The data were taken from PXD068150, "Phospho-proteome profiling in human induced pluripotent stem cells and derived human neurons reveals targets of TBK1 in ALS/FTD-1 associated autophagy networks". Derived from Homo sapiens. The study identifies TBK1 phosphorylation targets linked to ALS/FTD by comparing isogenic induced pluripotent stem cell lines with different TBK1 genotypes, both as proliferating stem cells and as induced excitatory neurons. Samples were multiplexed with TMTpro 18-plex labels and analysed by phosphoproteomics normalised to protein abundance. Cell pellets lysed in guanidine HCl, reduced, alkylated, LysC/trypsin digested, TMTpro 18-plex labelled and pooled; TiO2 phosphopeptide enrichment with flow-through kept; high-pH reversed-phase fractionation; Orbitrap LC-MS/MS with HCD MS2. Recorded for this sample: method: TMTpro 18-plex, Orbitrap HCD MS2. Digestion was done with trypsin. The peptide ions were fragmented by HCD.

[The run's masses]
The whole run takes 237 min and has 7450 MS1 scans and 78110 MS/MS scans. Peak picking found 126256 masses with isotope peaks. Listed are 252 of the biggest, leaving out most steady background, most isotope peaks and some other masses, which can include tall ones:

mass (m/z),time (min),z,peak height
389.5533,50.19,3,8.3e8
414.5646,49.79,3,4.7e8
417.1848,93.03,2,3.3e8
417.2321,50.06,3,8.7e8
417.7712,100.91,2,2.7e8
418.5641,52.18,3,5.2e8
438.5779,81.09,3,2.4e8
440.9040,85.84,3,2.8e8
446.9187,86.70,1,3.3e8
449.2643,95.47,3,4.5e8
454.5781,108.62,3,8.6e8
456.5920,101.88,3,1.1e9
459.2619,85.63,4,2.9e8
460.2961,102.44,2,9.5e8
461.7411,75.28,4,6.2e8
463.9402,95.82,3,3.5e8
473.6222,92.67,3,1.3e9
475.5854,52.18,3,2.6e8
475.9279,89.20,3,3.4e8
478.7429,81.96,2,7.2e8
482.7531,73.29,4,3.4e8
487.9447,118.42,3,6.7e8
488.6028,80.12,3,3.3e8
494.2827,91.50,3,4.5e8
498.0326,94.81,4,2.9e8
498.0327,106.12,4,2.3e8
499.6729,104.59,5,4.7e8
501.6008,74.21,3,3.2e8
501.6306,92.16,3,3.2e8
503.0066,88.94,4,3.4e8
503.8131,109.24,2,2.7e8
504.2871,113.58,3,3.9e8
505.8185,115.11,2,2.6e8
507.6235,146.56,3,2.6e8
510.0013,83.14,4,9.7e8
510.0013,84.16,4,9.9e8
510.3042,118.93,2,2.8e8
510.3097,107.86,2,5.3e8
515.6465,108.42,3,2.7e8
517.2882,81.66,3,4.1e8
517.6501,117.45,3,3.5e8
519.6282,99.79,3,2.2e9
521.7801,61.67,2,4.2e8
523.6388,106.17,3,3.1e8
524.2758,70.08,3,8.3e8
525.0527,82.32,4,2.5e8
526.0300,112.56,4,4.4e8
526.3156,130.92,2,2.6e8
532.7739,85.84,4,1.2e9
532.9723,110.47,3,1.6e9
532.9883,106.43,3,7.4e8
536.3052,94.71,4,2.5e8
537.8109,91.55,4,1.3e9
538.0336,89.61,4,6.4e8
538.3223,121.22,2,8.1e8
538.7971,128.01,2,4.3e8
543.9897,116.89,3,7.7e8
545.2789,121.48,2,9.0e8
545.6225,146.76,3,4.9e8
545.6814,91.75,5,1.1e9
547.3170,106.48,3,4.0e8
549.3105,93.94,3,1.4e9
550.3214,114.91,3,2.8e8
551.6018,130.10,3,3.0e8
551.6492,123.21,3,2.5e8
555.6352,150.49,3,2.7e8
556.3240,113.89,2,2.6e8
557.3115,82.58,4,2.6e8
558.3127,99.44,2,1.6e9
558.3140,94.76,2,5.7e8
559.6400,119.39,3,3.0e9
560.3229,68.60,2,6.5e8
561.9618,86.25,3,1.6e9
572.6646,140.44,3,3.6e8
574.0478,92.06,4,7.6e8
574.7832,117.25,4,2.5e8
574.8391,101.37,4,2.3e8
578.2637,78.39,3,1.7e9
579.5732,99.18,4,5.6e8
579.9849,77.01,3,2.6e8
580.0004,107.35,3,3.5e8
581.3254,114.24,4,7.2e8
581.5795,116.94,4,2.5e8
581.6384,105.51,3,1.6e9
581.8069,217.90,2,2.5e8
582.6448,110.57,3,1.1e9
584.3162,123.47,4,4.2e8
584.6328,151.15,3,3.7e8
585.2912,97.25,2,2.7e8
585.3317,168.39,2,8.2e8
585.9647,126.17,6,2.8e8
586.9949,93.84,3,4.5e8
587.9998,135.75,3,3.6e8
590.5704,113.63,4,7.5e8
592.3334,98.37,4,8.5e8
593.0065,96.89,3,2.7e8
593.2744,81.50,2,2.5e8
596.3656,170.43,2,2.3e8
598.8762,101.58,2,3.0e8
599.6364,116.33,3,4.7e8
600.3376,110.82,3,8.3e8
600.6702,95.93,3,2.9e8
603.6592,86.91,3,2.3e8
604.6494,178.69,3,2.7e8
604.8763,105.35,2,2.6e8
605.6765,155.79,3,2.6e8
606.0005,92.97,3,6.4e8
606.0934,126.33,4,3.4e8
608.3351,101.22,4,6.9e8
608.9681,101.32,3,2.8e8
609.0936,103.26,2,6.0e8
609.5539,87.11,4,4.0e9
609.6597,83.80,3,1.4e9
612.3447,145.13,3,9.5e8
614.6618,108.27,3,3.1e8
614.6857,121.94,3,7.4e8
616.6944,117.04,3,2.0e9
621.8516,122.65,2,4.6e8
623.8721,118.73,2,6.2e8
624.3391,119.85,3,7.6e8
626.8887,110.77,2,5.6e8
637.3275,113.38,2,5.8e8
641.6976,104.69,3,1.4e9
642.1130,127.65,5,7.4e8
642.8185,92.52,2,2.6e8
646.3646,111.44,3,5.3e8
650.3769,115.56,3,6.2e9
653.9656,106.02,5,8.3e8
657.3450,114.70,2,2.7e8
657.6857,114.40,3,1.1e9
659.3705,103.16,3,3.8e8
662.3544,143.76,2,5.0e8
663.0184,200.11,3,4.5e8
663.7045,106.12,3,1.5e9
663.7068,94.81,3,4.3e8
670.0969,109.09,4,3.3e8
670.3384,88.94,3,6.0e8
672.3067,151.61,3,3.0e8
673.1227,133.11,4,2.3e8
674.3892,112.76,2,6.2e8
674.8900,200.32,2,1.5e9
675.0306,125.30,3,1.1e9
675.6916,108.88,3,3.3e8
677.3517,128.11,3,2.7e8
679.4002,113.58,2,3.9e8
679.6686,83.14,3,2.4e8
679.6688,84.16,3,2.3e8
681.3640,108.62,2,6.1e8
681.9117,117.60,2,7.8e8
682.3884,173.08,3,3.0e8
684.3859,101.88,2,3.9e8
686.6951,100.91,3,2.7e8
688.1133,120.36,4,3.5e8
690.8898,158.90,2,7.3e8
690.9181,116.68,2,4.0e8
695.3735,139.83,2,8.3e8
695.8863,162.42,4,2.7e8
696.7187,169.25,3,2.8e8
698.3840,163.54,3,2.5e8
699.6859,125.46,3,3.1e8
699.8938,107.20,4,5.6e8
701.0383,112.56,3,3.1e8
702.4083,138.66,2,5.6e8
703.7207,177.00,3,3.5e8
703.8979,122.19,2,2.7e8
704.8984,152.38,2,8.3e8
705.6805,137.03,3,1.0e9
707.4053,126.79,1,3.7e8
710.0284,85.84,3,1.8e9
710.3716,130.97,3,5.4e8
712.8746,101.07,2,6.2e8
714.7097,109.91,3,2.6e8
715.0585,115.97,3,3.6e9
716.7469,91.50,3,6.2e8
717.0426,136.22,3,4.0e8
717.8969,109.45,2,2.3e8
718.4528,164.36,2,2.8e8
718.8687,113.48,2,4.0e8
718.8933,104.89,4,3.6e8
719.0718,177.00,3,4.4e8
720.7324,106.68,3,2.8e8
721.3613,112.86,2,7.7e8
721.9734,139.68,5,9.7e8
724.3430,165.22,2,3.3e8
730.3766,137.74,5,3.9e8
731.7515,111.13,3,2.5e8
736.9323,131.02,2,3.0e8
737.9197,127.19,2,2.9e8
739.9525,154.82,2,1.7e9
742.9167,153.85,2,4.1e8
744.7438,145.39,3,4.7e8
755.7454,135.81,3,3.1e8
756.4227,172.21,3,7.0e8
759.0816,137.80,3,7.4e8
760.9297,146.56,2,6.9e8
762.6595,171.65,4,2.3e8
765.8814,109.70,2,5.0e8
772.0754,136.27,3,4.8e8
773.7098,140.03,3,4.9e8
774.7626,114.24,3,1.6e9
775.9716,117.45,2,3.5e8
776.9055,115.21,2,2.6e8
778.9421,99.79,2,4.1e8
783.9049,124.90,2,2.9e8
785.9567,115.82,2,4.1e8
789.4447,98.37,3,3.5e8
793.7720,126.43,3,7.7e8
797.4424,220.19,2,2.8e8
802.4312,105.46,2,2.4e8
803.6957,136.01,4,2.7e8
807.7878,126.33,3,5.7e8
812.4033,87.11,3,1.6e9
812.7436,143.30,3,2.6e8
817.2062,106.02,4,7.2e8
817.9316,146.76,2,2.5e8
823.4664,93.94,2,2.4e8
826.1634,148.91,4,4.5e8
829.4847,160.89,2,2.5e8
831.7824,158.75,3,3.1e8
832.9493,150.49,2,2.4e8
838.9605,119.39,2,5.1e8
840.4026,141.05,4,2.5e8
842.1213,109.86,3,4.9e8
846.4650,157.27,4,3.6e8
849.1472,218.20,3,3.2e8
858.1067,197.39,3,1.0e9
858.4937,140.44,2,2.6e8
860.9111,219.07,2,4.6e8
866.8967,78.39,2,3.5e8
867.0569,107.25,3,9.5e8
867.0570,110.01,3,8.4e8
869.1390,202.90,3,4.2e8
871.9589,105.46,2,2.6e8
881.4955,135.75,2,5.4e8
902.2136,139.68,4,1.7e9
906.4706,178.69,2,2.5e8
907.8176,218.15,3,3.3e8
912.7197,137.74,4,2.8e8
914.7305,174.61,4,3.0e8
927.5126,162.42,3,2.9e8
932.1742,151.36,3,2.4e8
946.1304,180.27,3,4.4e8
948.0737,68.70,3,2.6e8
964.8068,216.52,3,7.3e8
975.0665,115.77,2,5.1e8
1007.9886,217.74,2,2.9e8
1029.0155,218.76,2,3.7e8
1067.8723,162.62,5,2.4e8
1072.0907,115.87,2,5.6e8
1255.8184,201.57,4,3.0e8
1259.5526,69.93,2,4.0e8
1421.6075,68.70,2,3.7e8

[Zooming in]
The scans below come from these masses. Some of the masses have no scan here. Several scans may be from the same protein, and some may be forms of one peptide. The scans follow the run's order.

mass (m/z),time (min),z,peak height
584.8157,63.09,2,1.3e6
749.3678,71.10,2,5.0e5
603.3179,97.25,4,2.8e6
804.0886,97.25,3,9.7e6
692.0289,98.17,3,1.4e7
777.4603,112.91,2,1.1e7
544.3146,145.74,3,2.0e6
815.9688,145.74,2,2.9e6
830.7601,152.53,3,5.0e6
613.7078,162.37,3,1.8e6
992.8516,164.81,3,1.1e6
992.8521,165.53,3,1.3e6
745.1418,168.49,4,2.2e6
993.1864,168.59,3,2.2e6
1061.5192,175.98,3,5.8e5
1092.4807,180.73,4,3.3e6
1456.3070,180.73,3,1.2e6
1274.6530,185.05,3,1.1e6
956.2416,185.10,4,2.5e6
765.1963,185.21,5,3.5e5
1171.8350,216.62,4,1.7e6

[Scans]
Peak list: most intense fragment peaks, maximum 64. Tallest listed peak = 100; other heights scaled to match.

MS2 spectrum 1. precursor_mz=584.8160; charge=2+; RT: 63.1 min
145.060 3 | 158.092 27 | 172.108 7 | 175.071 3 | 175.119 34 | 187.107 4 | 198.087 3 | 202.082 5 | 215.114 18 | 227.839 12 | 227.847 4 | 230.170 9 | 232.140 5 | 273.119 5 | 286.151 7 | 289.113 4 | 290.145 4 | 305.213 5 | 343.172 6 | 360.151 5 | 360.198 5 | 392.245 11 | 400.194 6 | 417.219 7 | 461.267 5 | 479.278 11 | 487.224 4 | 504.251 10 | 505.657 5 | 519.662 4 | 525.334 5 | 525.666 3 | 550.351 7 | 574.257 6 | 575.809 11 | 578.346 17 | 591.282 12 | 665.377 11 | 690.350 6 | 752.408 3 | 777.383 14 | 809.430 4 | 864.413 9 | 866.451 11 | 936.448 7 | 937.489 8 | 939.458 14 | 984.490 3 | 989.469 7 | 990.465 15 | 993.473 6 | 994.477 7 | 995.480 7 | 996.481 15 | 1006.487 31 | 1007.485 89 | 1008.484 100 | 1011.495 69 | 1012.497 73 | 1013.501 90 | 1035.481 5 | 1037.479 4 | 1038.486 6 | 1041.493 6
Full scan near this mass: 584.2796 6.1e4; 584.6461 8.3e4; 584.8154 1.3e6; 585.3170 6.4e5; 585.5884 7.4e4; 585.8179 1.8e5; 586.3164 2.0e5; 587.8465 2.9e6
Ions assigned:
175.12,y1
232.14,y2
360.20,y4
417.22,y5
504.25,y6
591.28,y7
690.35,y8
777.38,y9
392.25,b1
479.28,b2
578.35,b3
665.38,b4
752.41,b5
809.43,b6
866.45,b7
937.49,b8
158.09,y1-NH3
215.11,y2-NH3
286.15,y3-NH3
343.17,y4-NH3
400.19,y5-NH3
487.22,y6-NH3
574.26,y7-NH3
461.27,b2-H2O
550.35,a3
575.81,prec-H2O(2+)
202.08,SGG internal
273.12,SGGA internal
289.11,SSGG internal
305.21,tag ion
Putative IDs:
* (+304.21)-SSVSSGGAGR, 99%
Source protein: Kinetochore protein NDC80 homolog (NDC80, O14777)

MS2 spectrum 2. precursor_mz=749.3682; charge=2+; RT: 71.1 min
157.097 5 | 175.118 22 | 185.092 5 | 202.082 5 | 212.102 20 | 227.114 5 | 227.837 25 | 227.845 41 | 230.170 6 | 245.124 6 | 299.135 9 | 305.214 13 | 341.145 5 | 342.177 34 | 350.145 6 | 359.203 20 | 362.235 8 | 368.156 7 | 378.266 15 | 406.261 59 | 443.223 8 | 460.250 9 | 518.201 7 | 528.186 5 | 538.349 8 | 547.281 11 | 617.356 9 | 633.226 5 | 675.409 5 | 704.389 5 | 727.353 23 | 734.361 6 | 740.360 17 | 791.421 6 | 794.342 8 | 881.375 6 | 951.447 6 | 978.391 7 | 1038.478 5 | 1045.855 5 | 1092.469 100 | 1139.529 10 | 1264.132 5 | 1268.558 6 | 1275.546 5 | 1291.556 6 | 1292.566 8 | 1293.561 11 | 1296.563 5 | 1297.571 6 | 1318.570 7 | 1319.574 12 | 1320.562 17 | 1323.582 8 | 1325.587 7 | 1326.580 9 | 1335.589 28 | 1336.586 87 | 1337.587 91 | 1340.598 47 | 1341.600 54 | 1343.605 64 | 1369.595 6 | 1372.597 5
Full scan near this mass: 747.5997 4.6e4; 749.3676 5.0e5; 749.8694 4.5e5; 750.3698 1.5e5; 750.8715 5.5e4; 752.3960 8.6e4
Ions assigned:
175.12,y1
359.20,y3
460.25,y4
547.28,y5
794.34,y7
881.38,y8
1092.47,y10
406.26,b1
617.36,b3
704.39,b4
791.42,b5
951.45,b6
1038.48,b7
1139.53,b8
245.12,y2-NH3
342.18,y3-NH3
443.22,y4-NH3
978.39,y9-NH3
378.27,a1
740.36,prec-H2O(2+)
299.14,PNS internal
633.23,PNSSC(+57.02)S internal
305.21,tag ion
Putative IDs:
* (+304.21)-TPNSSC(+57.02)STPSR, 99%
Source protein: Homologous recombination OB-fold protein (HROB, Q8N3J3)

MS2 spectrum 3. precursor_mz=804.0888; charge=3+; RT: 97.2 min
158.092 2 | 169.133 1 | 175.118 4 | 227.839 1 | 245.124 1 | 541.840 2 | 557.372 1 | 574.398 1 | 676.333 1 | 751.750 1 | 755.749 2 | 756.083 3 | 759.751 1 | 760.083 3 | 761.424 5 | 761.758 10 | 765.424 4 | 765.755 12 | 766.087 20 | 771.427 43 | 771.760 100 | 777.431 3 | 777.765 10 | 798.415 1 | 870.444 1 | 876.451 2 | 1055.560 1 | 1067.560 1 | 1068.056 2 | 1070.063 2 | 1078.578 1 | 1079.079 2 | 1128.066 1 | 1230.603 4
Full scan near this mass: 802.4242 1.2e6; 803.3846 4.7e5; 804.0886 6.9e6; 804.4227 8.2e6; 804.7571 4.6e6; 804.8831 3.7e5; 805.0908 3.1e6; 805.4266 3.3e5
Ions assigned:
175.12,y1
676.33,y6
876.45,y8
1230.60,y11
574.40,b2
158.09,y1-NH3
245.12,y2-NH3
557.37,b2-NH3
541.84,b7-H3PO4(2+)
771.43,prec-H3PO4(3+)
798.42,prec-NH3(3+)
771.76,prec-H3PO4(3+) isotope
Putative IDs:
* (+304.21)-LRPVS(+79.97)SRPQETVQAQSSR, 45%
* (+304.21)-LRPVSS(+79.97)RPQETVQAQSSR, 40%
Same sequence; the site is what is uncertain.
Source protein: Homologous recombination OB-fold protein (HROB, Q8N3J3)

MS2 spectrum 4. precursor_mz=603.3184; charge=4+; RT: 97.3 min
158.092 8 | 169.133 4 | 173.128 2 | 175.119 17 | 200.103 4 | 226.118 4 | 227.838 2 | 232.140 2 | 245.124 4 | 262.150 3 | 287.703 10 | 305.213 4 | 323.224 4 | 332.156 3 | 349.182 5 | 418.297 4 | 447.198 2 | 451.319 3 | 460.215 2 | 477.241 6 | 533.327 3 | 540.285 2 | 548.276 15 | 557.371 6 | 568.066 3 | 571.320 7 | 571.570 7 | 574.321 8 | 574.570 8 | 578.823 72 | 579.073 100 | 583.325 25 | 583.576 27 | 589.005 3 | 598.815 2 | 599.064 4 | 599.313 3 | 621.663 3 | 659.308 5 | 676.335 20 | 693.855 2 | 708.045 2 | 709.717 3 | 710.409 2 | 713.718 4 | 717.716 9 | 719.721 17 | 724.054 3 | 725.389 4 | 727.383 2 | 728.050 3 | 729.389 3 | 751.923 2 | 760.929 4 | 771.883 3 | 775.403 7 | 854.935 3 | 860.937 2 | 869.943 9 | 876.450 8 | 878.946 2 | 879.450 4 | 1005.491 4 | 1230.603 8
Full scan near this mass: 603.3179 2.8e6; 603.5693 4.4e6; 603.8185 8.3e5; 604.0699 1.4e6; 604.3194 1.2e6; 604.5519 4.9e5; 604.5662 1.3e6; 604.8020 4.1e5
Ions assigned:
175.12,y1
262.15,y2
349.18,y3
477.24,y4
548.28,y5
676.34,y6
775.40,y7
876.45,y8
1005.49,y9
1230.60,y11
693.86,y12(2+)
418.30,b1
287.70,b2(2+)
621.66,b13(3+)
158.09,y1-NH3
245.12,y2-NH3
332.16,y3-NH3
460.22,y4-NH3
659.31,y6-NH3
771.88,y14-H3PO4(2+)
869.94,y16-H3PO4(2+)
557.37,b2-NH3
578.82,prec-H3PO4(4+)
598.82,prec-H2O(4+)
599.06,prec-NH3(4+)
200.10,QA internal
226.12,PQ internal
305.21,tag ion
579.07,prec-H3PO4(4+) isotope
599.31,prec-NH3(4+) isotope
Putative IDs:
* (+304.21)-LRPVSS(+79.97)RPQETVQAQSSR, 55%
* (+304.21)-LRPVS(+79.97)SRPQETVQAQSSR, 40%
Same sequence; the site is what is uncertain.
Source protein: Homologous recombination OB-fold protein (HROB, Q8N3J3)

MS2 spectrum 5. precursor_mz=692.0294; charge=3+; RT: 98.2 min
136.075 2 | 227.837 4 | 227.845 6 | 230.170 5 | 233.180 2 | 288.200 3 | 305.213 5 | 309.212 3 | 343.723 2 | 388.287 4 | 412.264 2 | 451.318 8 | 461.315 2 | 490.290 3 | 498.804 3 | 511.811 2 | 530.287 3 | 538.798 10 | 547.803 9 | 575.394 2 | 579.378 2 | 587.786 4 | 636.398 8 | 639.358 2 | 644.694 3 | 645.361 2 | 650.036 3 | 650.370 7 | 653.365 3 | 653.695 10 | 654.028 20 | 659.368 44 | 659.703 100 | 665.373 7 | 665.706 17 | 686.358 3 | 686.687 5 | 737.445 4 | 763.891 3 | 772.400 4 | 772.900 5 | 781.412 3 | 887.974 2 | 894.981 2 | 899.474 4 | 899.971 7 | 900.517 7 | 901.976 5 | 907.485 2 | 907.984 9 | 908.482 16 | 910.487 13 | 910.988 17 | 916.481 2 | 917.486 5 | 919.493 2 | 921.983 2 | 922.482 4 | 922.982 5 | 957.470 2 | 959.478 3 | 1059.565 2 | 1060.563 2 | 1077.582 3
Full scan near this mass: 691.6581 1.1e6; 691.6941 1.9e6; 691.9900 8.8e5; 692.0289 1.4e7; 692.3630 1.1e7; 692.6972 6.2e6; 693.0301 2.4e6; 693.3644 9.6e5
Ions assigned:
451.32,y1
579.38,y2
636.40,y3
737.45,y4
900.52,y5
461.32,b1
309.21,b2(2+)
587.79,b6(2+)
343.72,b3-H3PO4(2+)
538.80,b6-H3PO4(2+)
659.37,prec-H3PO4(3+)
686.36,prec-NH3(3+)
136.08,Y immonium
305.21,tag ion
659.70,prec-H3PO4(3+) isotope
686.69,prec-NH3(3+) isotope
Putative IDs:
* (+304.21)-RRS(+79.97)FQDYTGQK(+304.21), 95%
Source protein: Zinc finger CCHC domain-containing protein 17 (ZCCHC17, Q9NP64)

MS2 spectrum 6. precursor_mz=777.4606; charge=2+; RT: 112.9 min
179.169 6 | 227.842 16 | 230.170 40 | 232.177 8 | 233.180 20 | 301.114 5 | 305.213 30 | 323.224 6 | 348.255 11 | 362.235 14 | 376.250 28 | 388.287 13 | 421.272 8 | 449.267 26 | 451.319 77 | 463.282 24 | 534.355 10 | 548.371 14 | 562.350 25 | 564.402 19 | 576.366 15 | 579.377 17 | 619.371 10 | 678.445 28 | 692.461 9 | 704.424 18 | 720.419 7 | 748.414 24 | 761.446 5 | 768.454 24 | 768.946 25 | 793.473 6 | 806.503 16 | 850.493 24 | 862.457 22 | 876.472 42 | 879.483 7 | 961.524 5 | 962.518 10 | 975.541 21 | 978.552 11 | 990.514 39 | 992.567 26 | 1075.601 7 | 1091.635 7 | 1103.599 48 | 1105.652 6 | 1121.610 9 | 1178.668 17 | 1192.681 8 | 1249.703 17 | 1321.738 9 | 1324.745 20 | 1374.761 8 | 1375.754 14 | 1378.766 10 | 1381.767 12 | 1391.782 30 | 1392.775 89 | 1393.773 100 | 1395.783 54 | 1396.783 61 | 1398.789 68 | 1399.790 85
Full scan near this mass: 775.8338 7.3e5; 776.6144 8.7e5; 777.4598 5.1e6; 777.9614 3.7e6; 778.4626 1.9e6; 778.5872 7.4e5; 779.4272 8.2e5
Ions assigned:
451.32,y1
579.38,y2
678.45,y3
793.47,y4
850.49,y5
978.55,y6
1091.64,y7
1178.67,y8
376.25,b1
463.28,b2
576.37,b3
704.42,b4
761.45,b5
876.47,b6
975.54,b7
1103.60,b8
562.35,y2-NH3
961.52,y6-NH3
348.26,a1
548.37,a3
1075.60,a8
768.45,prec-H2O(2+)
768.95,prec-NH3(2+)
301.11,QGD internal
305.21,tag ion
Putative IDs:
* (+304.21)-ASLQGDVQK(+304.21), 99%
Source protein: Kinetochore protein NDC80 homolog (NDC80, O14777)

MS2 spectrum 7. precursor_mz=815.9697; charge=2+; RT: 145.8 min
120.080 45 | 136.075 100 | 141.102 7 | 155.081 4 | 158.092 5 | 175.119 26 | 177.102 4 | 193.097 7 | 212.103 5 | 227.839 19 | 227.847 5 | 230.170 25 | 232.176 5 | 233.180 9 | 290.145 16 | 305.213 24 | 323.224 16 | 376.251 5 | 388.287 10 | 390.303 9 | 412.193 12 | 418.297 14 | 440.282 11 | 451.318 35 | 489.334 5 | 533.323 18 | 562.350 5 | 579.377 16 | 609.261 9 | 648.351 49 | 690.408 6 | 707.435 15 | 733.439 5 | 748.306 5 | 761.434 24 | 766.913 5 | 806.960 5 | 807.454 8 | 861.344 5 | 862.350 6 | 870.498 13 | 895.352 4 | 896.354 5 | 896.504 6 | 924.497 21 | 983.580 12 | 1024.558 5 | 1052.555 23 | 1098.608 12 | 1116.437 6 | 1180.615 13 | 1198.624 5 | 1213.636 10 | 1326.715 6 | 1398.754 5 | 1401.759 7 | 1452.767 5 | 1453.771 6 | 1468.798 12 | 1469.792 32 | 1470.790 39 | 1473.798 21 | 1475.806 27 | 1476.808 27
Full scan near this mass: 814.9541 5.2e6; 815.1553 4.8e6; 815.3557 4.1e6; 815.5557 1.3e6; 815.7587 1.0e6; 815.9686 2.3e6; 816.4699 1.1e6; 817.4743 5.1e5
Ions assigned:
451.32,y1
579.38,y2
707.44,y3
870.50,y4
983.58,y5
1098.61,y6
1213.64,y7
418.30,b1
533.32,b2
648.35,b3
761.43,b4
924.50,b5
1052.56,b6
1180.62,b7
562.35,y2-NH3
690.41,y3-NH3
390.30,a1
733.44,a4
896.50,a5
1024.56,a6
806.96,prec-H2O(2+)
807.45,prec-NH3(2+)
136.08,Y immonium
305.21,tag ion
Putative IDs:
* (+304.21)-LDDLYQQK(+304.21), 99%
Source protein: Kinetochore protein NDC80 homolog (NDC80, O14777)

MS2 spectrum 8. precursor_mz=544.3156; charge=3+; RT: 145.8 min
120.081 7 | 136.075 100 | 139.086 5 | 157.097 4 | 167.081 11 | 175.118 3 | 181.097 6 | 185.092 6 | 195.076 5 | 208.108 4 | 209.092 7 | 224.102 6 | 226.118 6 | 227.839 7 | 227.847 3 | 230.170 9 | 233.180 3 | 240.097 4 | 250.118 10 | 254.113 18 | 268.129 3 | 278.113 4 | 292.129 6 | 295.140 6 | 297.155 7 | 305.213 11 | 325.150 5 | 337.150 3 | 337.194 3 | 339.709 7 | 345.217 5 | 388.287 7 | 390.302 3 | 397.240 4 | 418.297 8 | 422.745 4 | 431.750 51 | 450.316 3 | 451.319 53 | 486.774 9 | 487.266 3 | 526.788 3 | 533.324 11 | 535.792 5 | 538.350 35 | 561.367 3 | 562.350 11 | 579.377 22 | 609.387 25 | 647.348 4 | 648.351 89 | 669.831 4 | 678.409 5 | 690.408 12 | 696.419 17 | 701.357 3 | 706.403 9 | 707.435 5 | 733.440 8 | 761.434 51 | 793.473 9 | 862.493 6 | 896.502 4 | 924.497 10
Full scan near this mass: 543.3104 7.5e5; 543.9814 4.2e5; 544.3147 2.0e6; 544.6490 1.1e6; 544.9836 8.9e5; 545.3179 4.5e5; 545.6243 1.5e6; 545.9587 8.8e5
The same neutral mass as scan 7, in a different charge state and at about the same time. The peaks in common include that scan's b1, b2, b3, b4, b5, y1, y2 and y3.
Ions assigned:
451.32,y1
579.38,y2
707.44,y3
418.30,b1
533.32,b2
648.35,b3
761.43,b4
924.50,b5
561.37,y2-H2O
562.35,y2-NH3
690.41,y3-NH3
390.30,a1
733.44,a4
896.50,a5
292.13,YQ internal
136.08,Y immonium
305.21,tag ion
Putative IDs:
* (+304.21)-LDDLYQQK(+304.21), 99%
Source protein: Kinetochore protein NDC80 homolog (NDC80, O14777)

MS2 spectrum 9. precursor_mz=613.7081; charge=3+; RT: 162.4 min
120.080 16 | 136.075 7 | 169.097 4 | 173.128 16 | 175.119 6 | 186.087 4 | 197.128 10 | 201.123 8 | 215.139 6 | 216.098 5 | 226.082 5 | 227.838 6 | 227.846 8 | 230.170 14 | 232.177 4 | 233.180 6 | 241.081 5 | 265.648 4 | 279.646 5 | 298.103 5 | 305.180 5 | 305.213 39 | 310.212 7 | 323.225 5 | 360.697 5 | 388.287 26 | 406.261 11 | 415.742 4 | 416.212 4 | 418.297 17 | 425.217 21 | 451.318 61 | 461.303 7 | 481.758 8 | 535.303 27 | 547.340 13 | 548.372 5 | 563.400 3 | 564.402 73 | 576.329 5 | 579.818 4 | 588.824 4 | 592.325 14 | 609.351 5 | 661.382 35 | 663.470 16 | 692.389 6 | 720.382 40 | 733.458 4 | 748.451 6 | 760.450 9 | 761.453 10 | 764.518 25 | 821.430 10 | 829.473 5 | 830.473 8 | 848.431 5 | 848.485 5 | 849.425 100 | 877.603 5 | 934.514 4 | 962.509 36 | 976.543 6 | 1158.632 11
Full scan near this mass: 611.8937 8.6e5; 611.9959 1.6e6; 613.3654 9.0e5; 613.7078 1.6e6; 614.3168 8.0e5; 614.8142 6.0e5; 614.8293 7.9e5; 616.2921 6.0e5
Ions assigned:
451.32,y1
564.40,y2
663.47,y3
764.52,y4
877.60,y5
406.26,b1
535.30,b2
592.33,b3
720.38,b4
849.43,b5
962.51,b6
1158.63,b8-H2O
692.39,a4
821.43,a5
934.51,a6
173.13,TV-CO internal
186.09,GQ internal
197.13,IT-H2O internal
201.12,TV internal
215.14,IT internal
305.21,tag ion
Putative IDs:
* (+304.21)-TEGQELITVIK(+304.21), 99%
Source protein: Interferon gamma receptor 1 (IFNGR1, P15260)

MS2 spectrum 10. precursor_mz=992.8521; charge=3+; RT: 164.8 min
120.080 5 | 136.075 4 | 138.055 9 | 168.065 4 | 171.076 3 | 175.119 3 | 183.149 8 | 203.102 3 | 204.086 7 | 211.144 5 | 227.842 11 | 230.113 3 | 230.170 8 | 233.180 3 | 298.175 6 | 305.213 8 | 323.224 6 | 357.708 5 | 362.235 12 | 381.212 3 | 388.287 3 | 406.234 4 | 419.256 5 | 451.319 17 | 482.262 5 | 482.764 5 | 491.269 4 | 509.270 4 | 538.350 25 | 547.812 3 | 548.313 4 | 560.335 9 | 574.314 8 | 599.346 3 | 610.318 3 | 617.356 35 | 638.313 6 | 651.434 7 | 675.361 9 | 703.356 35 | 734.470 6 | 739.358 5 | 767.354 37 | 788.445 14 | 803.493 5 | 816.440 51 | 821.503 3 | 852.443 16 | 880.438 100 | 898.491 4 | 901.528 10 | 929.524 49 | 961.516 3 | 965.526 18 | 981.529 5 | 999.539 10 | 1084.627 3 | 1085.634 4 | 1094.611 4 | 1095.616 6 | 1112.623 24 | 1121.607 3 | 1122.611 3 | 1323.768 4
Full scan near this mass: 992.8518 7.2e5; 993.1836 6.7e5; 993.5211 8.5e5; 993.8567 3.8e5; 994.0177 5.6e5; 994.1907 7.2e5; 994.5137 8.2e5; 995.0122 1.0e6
Ions assigned:
451.32,y1
538.35,y2
651.43,y3
362.24,b1
560.34,b3
617.36,b4
898.49,b7
999.54,b8
1112.62,b9
734.47,y4-H3PO4
821.50,y5-H3PO4
599.35,b4-H2O
981.53,b8-H2O
1094.61,b9-H2O
1084.63,a9
298.18,PLS internal
305.21,tag ion
1085.63,a9 isotope
1095.62,b9-H2O isotope
Putative IDs:
* (+304.21)-GPTGPPSTLPLSTQTSSGSST(+79.97)LSK(+304.21), 55%
* (+304.21)-GPTGPPSTLPLSTQTSSGSS(+79.97)TLSK(+304.21), 10%
* (+304.21)-GPTGPPSTLPLSTQTS(+79.97)SGSSTLSK(+304.21), 5%
* (+304.21)-GPTGPPSTLPLSTQTSSGS(+79.97)STLSK(+304.21), 5%
Same sequence; the site is what is uncertain.
Source protein: Arf-GAP with SH3 domain, ANK repeat and PH domain-containing protein 1 (ASAP1, Q9ULH1), if the peptide is right

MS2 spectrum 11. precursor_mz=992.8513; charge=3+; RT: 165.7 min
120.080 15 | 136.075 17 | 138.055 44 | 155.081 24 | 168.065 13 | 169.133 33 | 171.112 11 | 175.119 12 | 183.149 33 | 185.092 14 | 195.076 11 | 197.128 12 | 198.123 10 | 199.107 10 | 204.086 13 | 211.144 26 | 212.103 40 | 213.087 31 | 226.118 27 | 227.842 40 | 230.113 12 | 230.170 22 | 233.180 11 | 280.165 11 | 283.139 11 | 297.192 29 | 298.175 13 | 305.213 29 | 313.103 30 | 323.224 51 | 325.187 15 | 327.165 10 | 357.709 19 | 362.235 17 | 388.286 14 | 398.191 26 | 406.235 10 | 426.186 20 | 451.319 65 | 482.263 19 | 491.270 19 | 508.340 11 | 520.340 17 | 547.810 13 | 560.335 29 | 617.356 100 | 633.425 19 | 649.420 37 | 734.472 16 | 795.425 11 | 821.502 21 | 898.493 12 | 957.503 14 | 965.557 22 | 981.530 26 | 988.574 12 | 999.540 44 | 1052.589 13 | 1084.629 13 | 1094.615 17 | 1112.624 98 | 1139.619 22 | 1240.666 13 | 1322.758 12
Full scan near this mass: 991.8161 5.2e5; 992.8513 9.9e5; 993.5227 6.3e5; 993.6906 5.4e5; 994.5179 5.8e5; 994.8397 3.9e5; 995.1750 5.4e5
Ions assigned:
451.32,y1
362.24,b1
560.34,b3
617.36,b4
898.49,b7
999.54,b8
1112.62,b9
1322.76,b11
520.34,y2-H3PO4
633.43,y3-H3PO4
734.47,y4-H3PO4
821.50,y5-H3PO4
965.56,y7-H3PO4
1052.59,y8-H3PO4
1139.62,y9-H3PO4
1240.67,y10-H3PO4
981.53,b8-H2O
1094.62,b9-H2O
1084.63,a9
280.17,PLS-H2O internal
298.18,PLS internal
305.21,tag ion
Putative IDs:
* (+304.21)-GPTGPPSTLPLSTQTSSGSSTLS(+79.97)K(+304.21), 99%
Source protein: Arf-GAP with SH3 domain, ANK repeat and PH domain-containing protein 1 (ASAP1, Q9ULH1)

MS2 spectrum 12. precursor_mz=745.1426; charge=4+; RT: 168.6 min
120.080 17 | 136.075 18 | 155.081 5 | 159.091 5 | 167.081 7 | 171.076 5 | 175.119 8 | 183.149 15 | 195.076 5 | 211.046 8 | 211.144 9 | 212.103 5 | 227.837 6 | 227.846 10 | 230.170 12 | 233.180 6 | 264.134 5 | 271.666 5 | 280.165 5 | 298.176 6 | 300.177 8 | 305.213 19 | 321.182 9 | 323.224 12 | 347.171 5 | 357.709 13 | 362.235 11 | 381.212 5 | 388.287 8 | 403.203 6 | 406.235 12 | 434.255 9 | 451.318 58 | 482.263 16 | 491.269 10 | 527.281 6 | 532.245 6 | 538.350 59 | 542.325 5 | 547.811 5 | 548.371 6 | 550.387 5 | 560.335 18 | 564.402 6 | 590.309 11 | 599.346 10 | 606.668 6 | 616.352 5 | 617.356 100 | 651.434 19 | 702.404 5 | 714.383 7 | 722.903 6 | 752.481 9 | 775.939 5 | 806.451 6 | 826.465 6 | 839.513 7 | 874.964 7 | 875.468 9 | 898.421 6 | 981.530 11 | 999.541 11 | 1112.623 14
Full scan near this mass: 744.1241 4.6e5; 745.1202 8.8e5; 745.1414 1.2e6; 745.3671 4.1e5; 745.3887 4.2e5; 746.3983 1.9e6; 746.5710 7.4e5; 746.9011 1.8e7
Ions assigned:
451.32,y1
538.35,y2
651.43,y3
752.48,y4
839.51,y5
362.24,b1
560.34,b3
617.36,b4
999.54,b8
1112.62,b9
542.33,b3-H2O
599.35,b4-H2O
981.53,b8-H2O
155.08,GP internal
183.15,LP-CO internal
211.14,LP internal
280.17,PLS-H2O internal
298.18,PLS internal
527.28,PLSTQ internal
305.21,tag ion
Putative IDs:
* (+304.21)-GPTGPPSTLPLSTQTS(+79.97)SGSSTLSK(+304.21) via the M+1 peak, 20%
* (+304.21)-GPTGPPSTLPLS(+79.97)TQTSSGSSTLSK(+304.21) via the M+1 peak, 20%
* (+304.21)-GPTGPPSTLPLSTQTSS(+79.97)GSSTLSK(+304.21) via the M+1 peak, 15%
* (+304.21)-GPTGPPSTLPLSTQTSSGS(+79.97)STLSK(+304.21) via the M+1 peak, 10%
Same sequence; the site is what is uncertain.
Source protein: Arf-GAP with SH3 domain, ANK repeat and PH domain-containing protein 1 (ASAP1, Q9ULH1), if the peptide is right

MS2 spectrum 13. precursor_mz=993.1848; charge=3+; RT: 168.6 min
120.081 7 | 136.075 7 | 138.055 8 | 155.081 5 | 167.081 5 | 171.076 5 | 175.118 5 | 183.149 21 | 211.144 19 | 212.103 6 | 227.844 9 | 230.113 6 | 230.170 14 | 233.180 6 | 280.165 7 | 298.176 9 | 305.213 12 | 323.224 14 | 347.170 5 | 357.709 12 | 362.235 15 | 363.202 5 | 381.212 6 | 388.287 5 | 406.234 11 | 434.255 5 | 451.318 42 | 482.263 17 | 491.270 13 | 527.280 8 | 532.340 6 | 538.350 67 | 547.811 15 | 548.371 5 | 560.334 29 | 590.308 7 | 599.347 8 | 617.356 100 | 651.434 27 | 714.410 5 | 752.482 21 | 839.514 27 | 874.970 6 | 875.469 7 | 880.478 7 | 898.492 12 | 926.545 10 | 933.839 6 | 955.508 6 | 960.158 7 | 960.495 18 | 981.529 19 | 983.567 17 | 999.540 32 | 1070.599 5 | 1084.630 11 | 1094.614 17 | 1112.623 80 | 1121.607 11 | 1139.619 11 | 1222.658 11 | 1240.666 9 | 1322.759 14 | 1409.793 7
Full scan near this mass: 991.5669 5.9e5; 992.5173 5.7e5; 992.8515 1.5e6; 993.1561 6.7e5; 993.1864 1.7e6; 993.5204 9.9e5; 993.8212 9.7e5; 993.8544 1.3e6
Ions assigned:
451.32,y1
538.35,y2
651.43,y3
752.48,y4
839.51,y5
926.55,y6
983.57,y7
1070.60,y8
362.24,b1
560.33,b3
617.36,b4
714.41,b5
898.49,b7
999.54,b8
1112.62,b9
1322.76,b11
1409.79,b12
1139.62,y9-H3PO4
1240.67,y10-H3PO4
599.35,b4-H2O
880.48,b7-H2O
981.53,b8-H2O
1094.61,b9-H2O
532.34,a3
1084.63,a9
155.08,GP internal
183.15,LP-CO internal
211.14,LP internal
212.10,TQ-H2O internal
230.11,TQ internal
280.17,PLS-H2O internal
298.18,PLS internal
527.28,PLSTQ internal
305.21,tag ion
Putative IDs:
* (+304.21)-GPTGPPSTLPLSTQTS(+79.97)SGSSTLSK(+304.21) via the M+1 peak, 80%
* (+304.21)-GPTGPPSTLPLSTQT(+79.97)SSGSSTLSK(+304.21) via the M+1 peak, 10%
* (+304.21)-GPTGPPSTLPLSTQTSS(+79.97)GSSTLSK(+304.21) via the M+1 peak, 5%
Same sequence; the site is what is uncertain.
Source protein: Arf-GAP with SH3 domain, ANK repeat and PH domain-containing protein 1 (ASAP1, Q9ULH1)

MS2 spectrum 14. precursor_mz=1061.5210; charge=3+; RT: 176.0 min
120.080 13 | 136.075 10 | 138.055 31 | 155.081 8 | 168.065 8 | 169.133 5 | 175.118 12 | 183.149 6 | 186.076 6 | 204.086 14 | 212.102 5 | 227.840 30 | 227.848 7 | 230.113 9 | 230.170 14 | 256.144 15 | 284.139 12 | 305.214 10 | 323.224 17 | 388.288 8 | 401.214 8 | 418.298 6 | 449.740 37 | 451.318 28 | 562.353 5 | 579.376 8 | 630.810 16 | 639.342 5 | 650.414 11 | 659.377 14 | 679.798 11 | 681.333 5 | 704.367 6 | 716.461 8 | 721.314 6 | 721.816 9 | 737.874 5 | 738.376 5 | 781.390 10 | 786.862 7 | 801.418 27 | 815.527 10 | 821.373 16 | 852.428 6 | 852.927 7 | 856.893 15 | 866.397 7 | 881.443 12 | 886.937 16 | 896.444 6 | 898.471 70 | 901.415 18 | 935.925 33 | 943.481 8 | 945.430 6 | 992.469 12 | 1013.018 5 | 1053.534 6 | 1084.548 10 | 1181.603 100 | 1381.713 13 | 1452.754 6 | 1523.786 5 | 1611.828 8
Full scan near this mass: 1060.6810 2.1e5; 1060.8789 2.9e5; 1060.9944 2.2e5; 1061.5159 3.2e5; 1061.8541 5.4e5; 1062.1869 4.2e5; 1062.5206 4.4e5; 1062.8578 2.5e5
Ions assigned:
175.12,y1
704.37,y7
801.42,y8
401.21,y8(2+)
898.47,y9
449.74,y9(2+)
1084.55,y10
1181.60,y11
1381.71,y13
1452.75,y14
1523.79,y15
679.80,b10(2+)
786.86,b12(2+)
901.42,b15(2+)
881.44,y9-NH3
659.38,b3-H2O
630.81,b10-H3PO4(2+)
681.33,b11-H3PO4(2+)
721.31,b11-H2O(2+)
737.87,b12-H3PO4(2+)
781.39,b13-H3PO4(2+)
821.37,b13-H2O(2+)
856.89,b14-H2O(2+)
852.43,b15-H3PO4(2+)
935.93,b16-H2O(2+)
992.47,b17-H2O(2+)
155.08,GP internal
212.10,SAA-H2O internal
230.11,SAA internal
256.14,PW-CO internal
284.14,PW internal
305.21,tag ion
721.82,b11-H2O(2+) isotope
738.38,b12-H3PO4(2+) isotope
852.93,b15-H3PO4(2+) isotope
Putative IDs:
* (+304.21)-RESGSGPS(+79.97)TDTLSAASLPWPPGSSQLGR, 50%
* (+304.21)-RESGSGPST(+79.97)DTLSAASLPWPPGSSQLGR, 25%
* (+304.21)-RES(+79.97)GSGPSTDTLSAASLPWPPGSSQLGR, 5%
* (+304.21)-RESGS(+79.97)GPSTDTLSAASLPWPPGSSQLGR, 5%
Same sequence; the site is what is uncertain.
Source protein: Kinase suppressor of Ras 1 (KSR1, Q8IVT5)

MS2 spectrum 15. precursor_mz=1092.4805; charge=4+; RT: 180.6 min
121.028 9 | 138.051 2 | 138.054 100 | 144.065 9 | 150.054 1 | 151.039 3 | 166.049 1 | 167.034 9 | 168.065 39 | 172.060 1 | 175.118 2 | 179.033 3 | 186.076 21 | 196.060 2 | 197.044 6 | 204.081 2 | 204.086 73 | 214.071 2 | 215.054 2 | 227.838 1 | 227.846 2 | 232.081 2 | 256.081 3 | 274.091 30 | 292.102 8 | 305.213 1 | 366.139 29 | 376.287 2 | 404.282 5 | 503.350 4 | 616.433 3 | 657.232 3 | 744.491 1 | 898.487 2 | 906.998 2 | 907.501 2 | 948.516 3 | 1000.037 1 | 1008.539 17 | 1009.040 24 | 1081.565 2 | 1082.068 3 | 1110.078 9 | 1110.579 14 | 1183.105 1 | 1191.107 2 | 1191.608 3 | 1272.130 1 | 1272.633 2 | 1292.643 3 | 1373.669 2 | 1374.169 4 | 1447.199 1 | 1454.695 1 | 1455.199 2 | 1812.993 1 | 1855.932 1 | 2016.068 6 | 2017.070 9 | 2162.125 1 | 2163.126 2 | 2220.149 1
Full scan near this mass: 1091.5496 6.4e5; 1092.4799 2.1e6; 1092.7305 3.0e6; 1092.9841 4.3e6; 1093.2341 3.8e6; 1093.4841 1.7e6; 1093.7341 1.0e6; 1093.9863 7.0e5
Ions assigned:
175.12,y1
404.28,b1
503.35,b2
616.43,b3
744.49,b5
1292.64,y12-H2O
376.29,a1
138.05,oxonium HexNAc fragment
144.07,oxonium HexNAc fragment
168.07,oxonium HexNAc-2H2O
186.08,oxonium HexNAc-H2O
204.09,oxonium HexNAc
274.09,oxonium NeuAc-H2O
292.10,oxonium NeuAc
366.14,oxonium HexHexNAc
657.23,oxonium HexHexNAcNeuAc
907.00,Y0(2+)
1008.54,Y1(2+)
1081.57,Y1+Fuc(2+)
1110.08,Y2(2+)
1183.11,Y2+Fuc(2+)
1191.11,Y3(2+)
1272.13,Y4(2+)
1812.99,Y0
2016.07,Y1
2162.13,Y1+Fuc
305.21,tag ion
907.50,Y0(2+) isotope
1009.04,Y1(2+) isotope
1082.07,Y1+Fuc(2+) isotope
1110.58,Y2(2+) isotope
1191.61,Y3(2+) isotope
1272.63,Y4(2+) isotope
2017.07,Y1 isotope
2163.13,Y1+Fuc isotope
Putative IDs:
* (+304.21)-VVLGAN(+2553.91)GTYSC(+57.02)LVR, 90%
Source protein: CD276 antigen (CD276, Q5ZPR3)

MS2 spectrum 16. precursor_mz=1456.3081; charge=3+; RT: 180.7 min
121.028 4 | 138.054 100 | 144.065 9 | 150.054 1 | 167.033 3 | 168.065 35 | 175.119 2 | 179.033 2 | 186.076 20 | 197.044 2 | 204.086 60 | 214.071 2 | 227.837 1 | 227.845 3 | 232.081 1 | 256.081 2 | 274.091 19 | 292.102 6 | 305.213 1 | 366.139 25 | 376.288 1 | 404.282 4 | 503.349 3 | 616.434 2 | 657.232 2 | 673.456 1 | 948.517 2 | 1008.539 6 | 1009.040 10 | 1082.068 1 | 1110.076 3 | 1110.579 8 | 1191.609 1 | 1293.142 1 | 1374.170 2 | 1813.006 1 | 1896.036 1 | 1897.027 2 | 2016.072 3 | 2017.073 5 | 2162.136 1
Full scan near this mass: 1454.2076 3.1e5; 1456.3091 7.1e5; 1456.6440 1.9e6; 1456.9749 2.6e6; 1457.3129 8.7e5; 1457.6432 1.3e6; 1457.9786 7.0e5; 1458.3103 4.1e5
Ions assigned:
175.12,y1
404.28,b1
503.35,b2
616.43,b3
673.46,b4
376.29,a1
138.05,oxonium HexNAc fragment
144.07,oxonium HexNAc fragment
168.07,oxonium HexNAc-2H2O
186.08,oxonium HexNAc-H2O
204.09,oxonium HexNAc
274.09,oxonium NeuAc-H2O
292.10,oxonium NeuAc
366.14,oxonium HexHexNAc
657.23,oxonium HexHexNAcNeuAc
1008.54,Y1(2+)
1110.08,Y2(2+)
1813.01,Y0
2016.07,Y1
2162.14,Y1+Fuc
305.21,tag ion
1009.04,Y1(2+) isotope
1110.58,Y2(2+) isotope
2017.07,Y1 isotope
Putative IDs:
* (+304.21)-VVLGAN(+2553.91)GTYSC(+57.02)LVR, 90%
Source protein: CD276 antigen (CD276, Q5ZPR3)

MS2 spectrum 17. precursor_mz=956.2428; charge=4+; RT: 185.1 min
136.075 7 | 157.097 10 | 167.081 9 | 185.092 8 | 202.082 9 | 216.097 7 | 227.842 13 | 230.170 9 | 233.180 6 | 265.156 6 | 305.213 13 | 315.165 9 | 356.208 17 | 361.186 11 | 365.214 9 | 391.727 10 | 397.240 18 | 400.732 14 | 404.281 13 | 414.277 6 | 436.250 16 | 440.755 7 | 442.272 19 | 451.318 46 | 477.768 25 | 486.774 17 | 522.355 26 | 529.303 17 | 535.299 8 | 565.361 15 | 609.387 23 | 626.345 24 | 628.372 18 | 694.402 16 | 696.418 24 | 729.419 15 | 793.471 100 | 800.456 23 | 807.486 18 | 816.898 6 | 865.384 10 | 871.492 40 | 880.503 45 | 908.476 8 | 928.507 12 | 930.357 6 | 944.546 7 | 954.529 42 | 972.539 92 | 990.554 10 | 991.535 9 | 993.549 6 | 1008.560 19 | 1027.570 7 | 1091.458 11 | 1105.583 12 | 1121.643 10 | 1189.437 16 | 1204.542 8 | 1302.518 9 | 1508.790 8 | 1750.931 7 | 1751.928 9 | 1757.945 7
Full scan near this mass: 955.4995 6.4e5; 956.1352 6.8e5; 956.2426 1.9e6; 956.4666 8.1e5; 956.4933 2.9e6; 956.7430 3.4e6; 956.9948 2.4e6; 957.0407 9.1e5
Ions assigned:
451.32,y1
522.36,y2
609.39,y3
696.42,y4
793.47,y5
397.24,y5(2+)
880.50,y6
440.76,y6(2+)
1008.56,y7
1121.64,y8
442.27,b1
529.30,b2
265.16,b2(2+)
628.37,b3
729.42,b4
365.21,b4(2+)
800.46,b5
400.73,b5(2+)
871.49,b6
436.25,b6(2+)
972.54,b7
486.77,b7(2+)
535.30,b8(2+)
990.55,y7-H2O
991.54,y7-NH3
356.21,b4-H2O(2+)
391.73,b5-H2O(2+)
954.53,b7-H2O
477.77,b7-H2O(2+)
414.28,a1
944.55,a7
157.10,SP-CO internal
167.08,SP-H2O internal
185.09,SP internal
202.08,SN internal
216.10,QS internal
315.17,LSN internal
305.21,tag ion
Putative IDs:
* (+304.21)-HSVTAATPPPS(+79.97)PTSGESGDLLSNLLQSPSSAK(+304.21), 60%
* (+304.21)-HSVTAATPPPSPTSGES(+79.97)GDLLSNLLQSPSSAK(+304.21), 10%
* (+304.21)-HSVTAATPPPSPTS(+79.97)GESGDLLSNLLQSPSSAK(+304.21), 10%
* (+304.21)-HSVTAATPPPSPTSGESGDLLS(+79.97)NLLQSPSSAK(+304.21), 10%
Same sequence; the site is what is uncertain.
Source protein: Exportin-6 (XPO6, Q96QU8)
Probably mixed in: (+304.21)-VLC(+57.02)ELADLQDK(+304.21) (2+), giving y3 694.40, y4 807.49, y6 993.55, b7 1105.58, y10 1508.79

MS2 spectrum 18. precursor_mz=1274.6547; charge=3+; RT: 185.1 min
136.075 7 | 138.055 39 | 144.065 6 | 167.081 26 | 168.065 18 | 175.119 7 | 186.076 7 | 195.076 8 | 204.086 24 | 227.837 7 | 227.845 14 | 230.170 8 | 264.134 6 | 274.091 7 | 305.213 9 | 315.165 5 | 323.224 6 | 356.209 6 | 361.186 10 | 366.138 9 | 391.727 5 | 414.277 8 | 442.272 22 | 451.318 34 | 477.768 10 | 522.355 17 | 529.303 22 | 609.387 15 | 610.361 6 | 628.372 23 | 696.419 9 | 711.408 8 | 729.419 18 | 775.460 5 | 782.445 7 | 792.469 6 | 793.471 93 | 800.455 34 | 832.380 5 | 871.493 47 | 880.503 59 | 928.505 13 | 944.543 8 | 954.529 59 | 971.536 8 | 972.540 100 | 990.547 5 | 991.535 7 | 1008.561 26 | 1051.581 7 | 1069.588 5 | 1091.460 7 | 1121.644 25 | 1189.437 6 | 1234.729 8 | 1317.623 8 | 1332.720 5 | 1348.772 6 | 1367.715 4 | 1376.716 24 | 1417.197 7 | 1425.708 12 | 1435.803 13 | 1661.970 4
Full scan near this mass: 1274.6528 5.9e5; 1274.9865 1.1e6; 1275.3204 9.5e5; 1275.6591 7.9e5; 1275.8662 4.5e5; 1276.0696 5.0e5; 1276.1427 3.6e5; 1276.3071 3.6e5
Ions assigned:
451.32,y1
522.36,y2
609.39,y3
696.42,y4
793.47,y5
880.50,y6
1008.56,y7
1121.64,y8
1234.73,y9
1348.77,y10
1435.80,y11
1661.97,y13
1425.71,y25(2+)
442.27,b1
529.30,b2
628.37,b3
729.42,b4
800.46,b5
871.49,b6
972.54,b7
1069.59,b8
775.46,y5-H2O
990.55,y7-H2O
991.54,y7-NH3
1376.72,y25-H3PO4(2+)
1417.20,y25-NH3(2+)
610.36,b3-H2O
711.41,b4-H2O
356.21,b4-H2O(2+)
782.45,b5-H2O
391.73,b5-H2O(2+)
954.53,b7-H2O
477.77,b7-H2O(2+)
1051.58,b8-H2O
1332.72,b11-H3PO4
414.28,a1
944.54,a7
315.17,LSN internal
305.21,tag ion
Putative IDs:
* (+304.21)-HSVTAATPPPS(+79.97)PTSGESGDLLSNLLQSPSSAK(+304.21), 65%
* (+304.21)-HSVTAATPPPSPTSGES(+79.97)GDLLSNLLQSPSSAK(+304.21), 15%
* (+304.21)-HSVTAATPPPSPTS(+79.97)GESGDLLSNLLQSPSSAK(+304.21), 15%
* (+304.21)-HSVTAATPPPSPT(+79.97)SGESGDLLSNLLQSPSSAK(+304.21), 5%
Same sequence; the site is what is uncertain.
Source protein: Exportin-6 (XPO6, Q96QU8)

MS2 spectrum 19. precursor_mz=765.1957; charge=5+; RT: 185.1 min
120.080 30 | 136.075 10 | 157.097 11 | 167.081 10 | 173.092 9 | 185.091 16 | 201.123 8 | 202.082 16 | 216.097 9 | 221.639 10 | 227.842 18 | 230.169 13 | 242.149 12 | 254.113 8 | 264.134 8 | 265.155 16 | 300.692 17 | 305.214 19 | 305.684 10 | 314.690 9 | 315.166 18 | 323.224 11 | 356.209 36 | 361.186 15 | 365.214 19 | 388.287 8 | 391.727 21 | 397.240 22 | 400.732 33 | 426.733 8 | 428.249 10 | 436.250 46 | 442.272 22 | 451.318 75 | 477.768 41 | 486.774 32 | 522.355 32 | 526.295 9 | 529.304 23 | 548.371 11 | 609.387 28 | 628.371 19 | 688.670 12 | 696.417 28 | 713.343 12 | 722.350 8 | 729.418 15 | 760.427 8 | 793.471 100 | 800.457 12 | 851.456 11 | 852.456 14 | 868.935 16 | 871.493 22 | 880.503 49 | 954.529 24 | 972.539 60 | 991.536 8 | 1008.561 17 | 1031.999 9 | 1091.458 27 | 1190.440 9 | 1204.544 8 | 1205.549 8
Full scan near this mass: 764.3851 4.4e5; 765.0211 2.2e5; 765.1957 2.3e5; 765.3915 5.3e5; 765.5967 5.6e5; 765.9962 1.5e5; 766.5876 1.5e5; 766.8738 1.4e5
Ions assigned:
451.32,y1
522.36,y2
609.39,y3
696.42,y4
793.47,y5
397.24,y5(2+)
880.50,y6
1008.56,y7
442.27,b1
221.64,b1(2+)
529.30,b2
265.16,b2(2+)
628.37,b3
314.69,b3(2+)
729.42,b4
365.21,b4(2+)
800.46,b5
400.73,b5(2+)
871.49,b6
436.25,b6(2+)
972.54,b7
486.77,b7(2+)
991.54,y7-NH3
305.68,b3-H2O(2+)
356.21,b4-H2O(2+)
391.73,b5-H2O(2+)
954.53,b7-H2O
477.77,b7-H2O(2+)
526.30,b8-H2O(2+)
1032.00,b19-H3PO4(2+)
157.10,SP-CO internal
167.08,SP-H2O internal
173.09,TA internal
185.09,SP internal
201.12,VT internal
202.08,SN internal
216.10,QS internal
242.15,LQ internal
315.17,LSN internal
428.25,LLSN internal
305.21,tag ion
Putative IDs:
* (+304.21)-HSVTAATPPPS(+79.97)PTSGESGDLLSNLLQSPSSAK(+304.21), 55%
* (+304.21)-HSVTAATPPPSPTSGES(+79.97)GDLLSNLLQSPSSAK(+304.21), 10%
* (+304.21)-HSVTAATPPPSPTS(+79.97)GESGDLLSNLLQSPSSAK(+304.21), 10%
* (+304.21)-HSVTAAT(+79.97)PPPSPTSGESGDLLSNLLQSPSSAK(+304.21), 5%
Same sequence; the site is what is uncertain.
Source protein: Exportin-6 (XPO6, Q96QU8)

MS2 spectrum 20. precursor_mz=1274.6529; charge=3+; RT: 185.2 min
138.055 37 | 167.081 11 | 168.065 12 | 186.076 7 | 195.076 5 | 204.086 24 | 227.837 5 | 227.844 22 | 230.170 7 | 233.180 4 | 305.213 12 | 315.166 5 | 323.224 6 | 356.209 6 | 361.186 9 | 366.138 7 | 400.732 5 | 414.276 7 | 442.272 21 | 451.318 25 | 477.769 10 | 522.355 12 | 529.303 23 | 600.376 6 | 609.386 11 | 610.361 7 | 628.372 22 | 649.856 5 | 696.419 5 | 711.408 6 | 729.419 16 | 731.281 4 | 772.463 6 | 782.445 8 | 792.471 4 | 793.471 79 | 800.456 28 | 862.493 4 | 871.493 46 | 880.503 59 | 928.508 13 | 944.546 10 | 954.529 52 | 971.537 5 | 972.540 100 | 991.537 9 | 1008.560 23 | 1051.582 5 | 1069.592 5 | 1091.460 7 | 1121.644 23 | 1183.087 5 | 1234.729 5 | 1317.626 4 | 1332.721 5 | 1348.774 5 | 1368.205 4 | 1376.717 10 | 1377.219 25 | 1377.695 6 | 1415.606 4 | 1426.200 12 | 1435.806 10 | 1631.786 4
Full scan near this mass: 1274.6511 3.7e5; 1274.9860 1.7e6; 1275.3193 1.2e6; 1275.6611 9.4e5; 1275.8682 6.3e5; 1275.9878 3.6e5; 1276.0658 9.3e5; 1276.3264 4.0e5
Ions assigned:
451.32,y1
522.36,y2
609.39,y3
696.42,y4
793.47,y5
880.50,y6
1008.56,y7
1121.64,y8
1234.73,y9
1348.77,y10
1435.81,y11
442.27,b1
529.30,b2
628.37,b3
729.42,b4
800.46,b5
400.73,b5(2+)
871.49,b6
972.54,b7
1069.59,b8
862.49,y6-H2O
991.54,y7-NH3
1376.72,y25-H3PO4(2+)
610.36,b3-H2O
711.41,b4-H2O
356.21,b4-H2O(2+)
782.45,b5-H2O
954.53,b7-H2O
477.77,b7-H2O(2+)
1051.58,b8-H2O
1332.72,b11-H3PO4
414.28,a1
600.38,a3
772.46,a5
944.55,a7
315.17,LSN internal
305.21,tag ion
1377.22,y25-H3PO4(2+) isotope
Putative IDs:
* (+304.21)-HSVTAATPPPS(+79.97)PTSGESGDLLSNLLQSPSSAK(+304.21), 60%
* (+304.21)-HSVTAATPPPSPTSGES(+79.97)GDLLSNLLQSPSSAK(+304.21), 15%
* (+304.21)-HSVTAATPPPSPTS(+79.97)GESGDLLSNLLQSPSSAK(+304.21), 15%
* (+304.21)-HSVTAATPPPSPT(+79.97)SGESGDLLSNLLQSPSSAK(+304.21), 5%
Same sequence; the site is what is uncertain.
Source protein: Exportin-6 (XPO6, Q96QU8)

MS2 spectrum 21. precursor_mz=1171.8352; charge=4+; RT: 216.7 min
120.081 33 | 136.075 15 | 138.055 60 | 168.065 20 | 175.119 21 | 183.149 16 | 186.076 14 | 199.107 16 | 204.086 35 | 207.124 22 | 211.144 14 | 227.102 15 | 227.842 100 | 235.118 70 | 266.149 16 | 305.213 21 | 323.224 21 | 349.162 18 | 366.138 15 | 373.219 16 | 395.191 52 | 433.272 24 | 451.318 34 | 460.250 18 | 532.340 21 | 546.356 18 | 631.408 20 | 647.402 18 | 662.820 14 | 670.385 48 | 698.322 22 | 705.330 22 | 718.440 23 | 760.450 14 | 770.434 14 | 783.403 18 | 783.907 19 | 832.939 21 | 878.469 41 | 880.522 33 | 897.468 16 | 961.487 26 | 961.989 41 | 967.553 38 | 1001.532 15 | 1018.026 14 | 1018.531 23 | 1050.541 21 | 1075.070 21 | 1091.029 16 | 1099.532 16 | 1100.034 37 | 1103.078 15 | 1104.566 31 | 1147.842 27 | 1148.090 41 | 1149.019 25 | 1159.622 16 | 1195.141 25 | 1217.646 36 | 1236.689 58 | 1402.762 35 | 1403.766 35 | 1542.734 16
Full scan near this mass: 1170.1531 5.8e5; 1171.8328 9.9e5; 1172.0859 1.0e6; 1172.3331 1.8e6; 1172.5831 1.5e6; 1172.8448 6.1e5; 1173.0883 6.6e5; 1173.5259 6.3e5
Ions assigned:
175.12,y1
373.22,y3
460.25,y4
670.39,y6
880.52,y8
967.55,y9
1236.69,y12
433.27,b1
546.36,b2
647.40,b3
718.44,b4
878.47,b5
1104.57,b7
1217.65,b8
783.40,b11(2+)
832.94,b12(2+)
961.49,b14(2+)
1018.03,b15(2+)
1103.08,b17(2+)
1159.62,b18(2+)
1195.14,b19(2+)
1402.76,y14-H3PO4
1099.53,y21-H3PO4(2+)
266.15,APP internal
349.16,PHN internal
395.19,PPAE internal
705.33,PHNVQE internal
305.21,tag ion
783.91,b11(2+) isotope
961.99,b14(2+) isotope
1018.53,b15(2+) isotope
1100.03,y21-H3PO4(2+) isotope
1403.77,y14-H3PO4 isotope
Putative IDs:
* (+304.21)-QLTAC(+57.02)PELPHNVQEILGLAPPAEPHS(+79.97)PS(+79.97)PTASPLPLSPTR, 99%
Source protein: TBC1 domain family member 17 (TBC1D17, Q9HA65)

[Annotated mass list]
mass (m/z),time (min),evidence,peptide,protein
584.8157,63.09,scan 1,(+304.21)-SSVSSGGAGR,NDC80
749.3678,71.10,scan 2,(+304.21)-TPNSSC(+57.02)STPSR,HROB
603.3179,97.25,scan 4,(+304.21)-LRPVSS(+79.97)RPQETVQAQSSR (site uncertain),HROB
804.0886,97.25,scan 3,(+304.21)-LRPVS(+79.97)SRPQETVQAQSSR (site uncertain),HROB
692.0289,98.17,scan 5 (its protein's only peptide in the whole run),(+304.21)-RRS(+79.97)FQDYTGQK(+304.21),ZCCHC17 (rests on one peptide)
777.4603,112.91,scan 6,(+304.21)-ASLQGDVQK(+304.21),NDC80
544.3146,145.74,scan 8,(+304.21)-LDDLYQQK(+304.21),NDC80
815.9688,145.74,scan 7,(+304.21)-LDDLYQQK(+304.21),NDC80
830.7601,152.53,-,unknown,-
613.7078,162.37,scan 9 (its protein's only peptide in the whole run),(+304.21)-TEGQELITVIK(+304.21),IFNGR1 (rests on one peptide)
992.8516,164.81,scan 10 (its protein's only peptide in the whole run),(+304.21)-GPTGPPSTLPLSTQTSSGSST(+79.97)LSK(+304.21) (uncertain),"ASAP1, if the peptide is right (rests on one peptide)"
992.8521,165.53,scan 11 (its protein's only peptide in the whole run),(+304.21)-GPTGPPSTLPLSTQTSSGSSTLS(+79.97)K(+304.21),ASAP1 (rests on one peptide)
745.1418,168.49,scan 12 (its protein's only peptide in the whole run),(+304.21)-GPTGPPSTLPLSTQTS(+79.97)SGSSTLSK(+304.21) via the M+1 peak (only a guess),"ASAP1, if the peptide is right (rests on one peptide)"
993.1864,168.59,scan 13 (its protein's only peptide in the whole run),(+304.21)-GPTGPPSTLPLSTQTS(+79.97)SGSSTLSK(+304.21) via the M+1 peak (site uncertain),ASAP1 (rests on one peptide)
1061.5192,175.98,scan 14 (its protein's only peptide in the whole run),(+304.21)-RESGSGPS(+79.97)TDTLSAASLPWPPGSSQLGR (site uncertain),KSR1 (rests on one peptide)
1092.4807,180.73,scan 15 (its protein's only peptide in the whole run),(+304.21)-VVLGAN(+2553.91)GTYSC(+57.02)LVR,CD276 (rests on one peptide)
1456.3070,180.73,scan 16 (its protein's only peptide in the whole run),(+304.21)-VVLGAN(+2553.91)GTYSC(+57.02)LVR,CD276 (rests on one peptide)
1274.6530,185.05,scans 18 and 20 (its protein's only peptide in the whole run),(+304.21)-HSVTAATPPPS(+79.97)PTSGESGDLLSNLLQSPSSAK(+304.21) (site uncertain),XPO6 (rests on one peptide)
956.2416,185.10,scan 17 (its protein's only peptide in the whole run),(+304.21)-HSVTAATPPPS(+79.97)PTSGESGDLLSNLLQSPSSAK(+304.21) (site uncertain),XPO6 (rests on one peptide)
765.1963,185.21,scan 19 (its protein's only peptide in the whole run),(+304.21)-HSVTAATPPPS(+79.97)PTSGESGDLLSNLLQSPSSAK(+304.21) (site uncertain),XPO6 (rests on one peptide)
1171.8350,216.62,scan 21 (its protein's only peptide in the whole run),(+304.21)-QLTAC(+57.02)PELPHNVQEILGLAPPAEPHS(+79.97)PS(+79.97)PTASPLPLSPTR,TBC1D17 (rests on one peptide)

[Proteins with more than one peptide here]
- Scans 1, 6, 7 and 8: 3 peptides of Kinetochore protein NDC80 homolog (NDC80, O14777). These scans cover residues 4-13, 301-309 and 510-517 of its 642 residues.
- Scans 2, 3 and 4: 2 peptides of Homologous recombination OB-fold protein (HROB, Q8N3J3). These scans cover residues 42-59 and 319-329 of its 647 residues.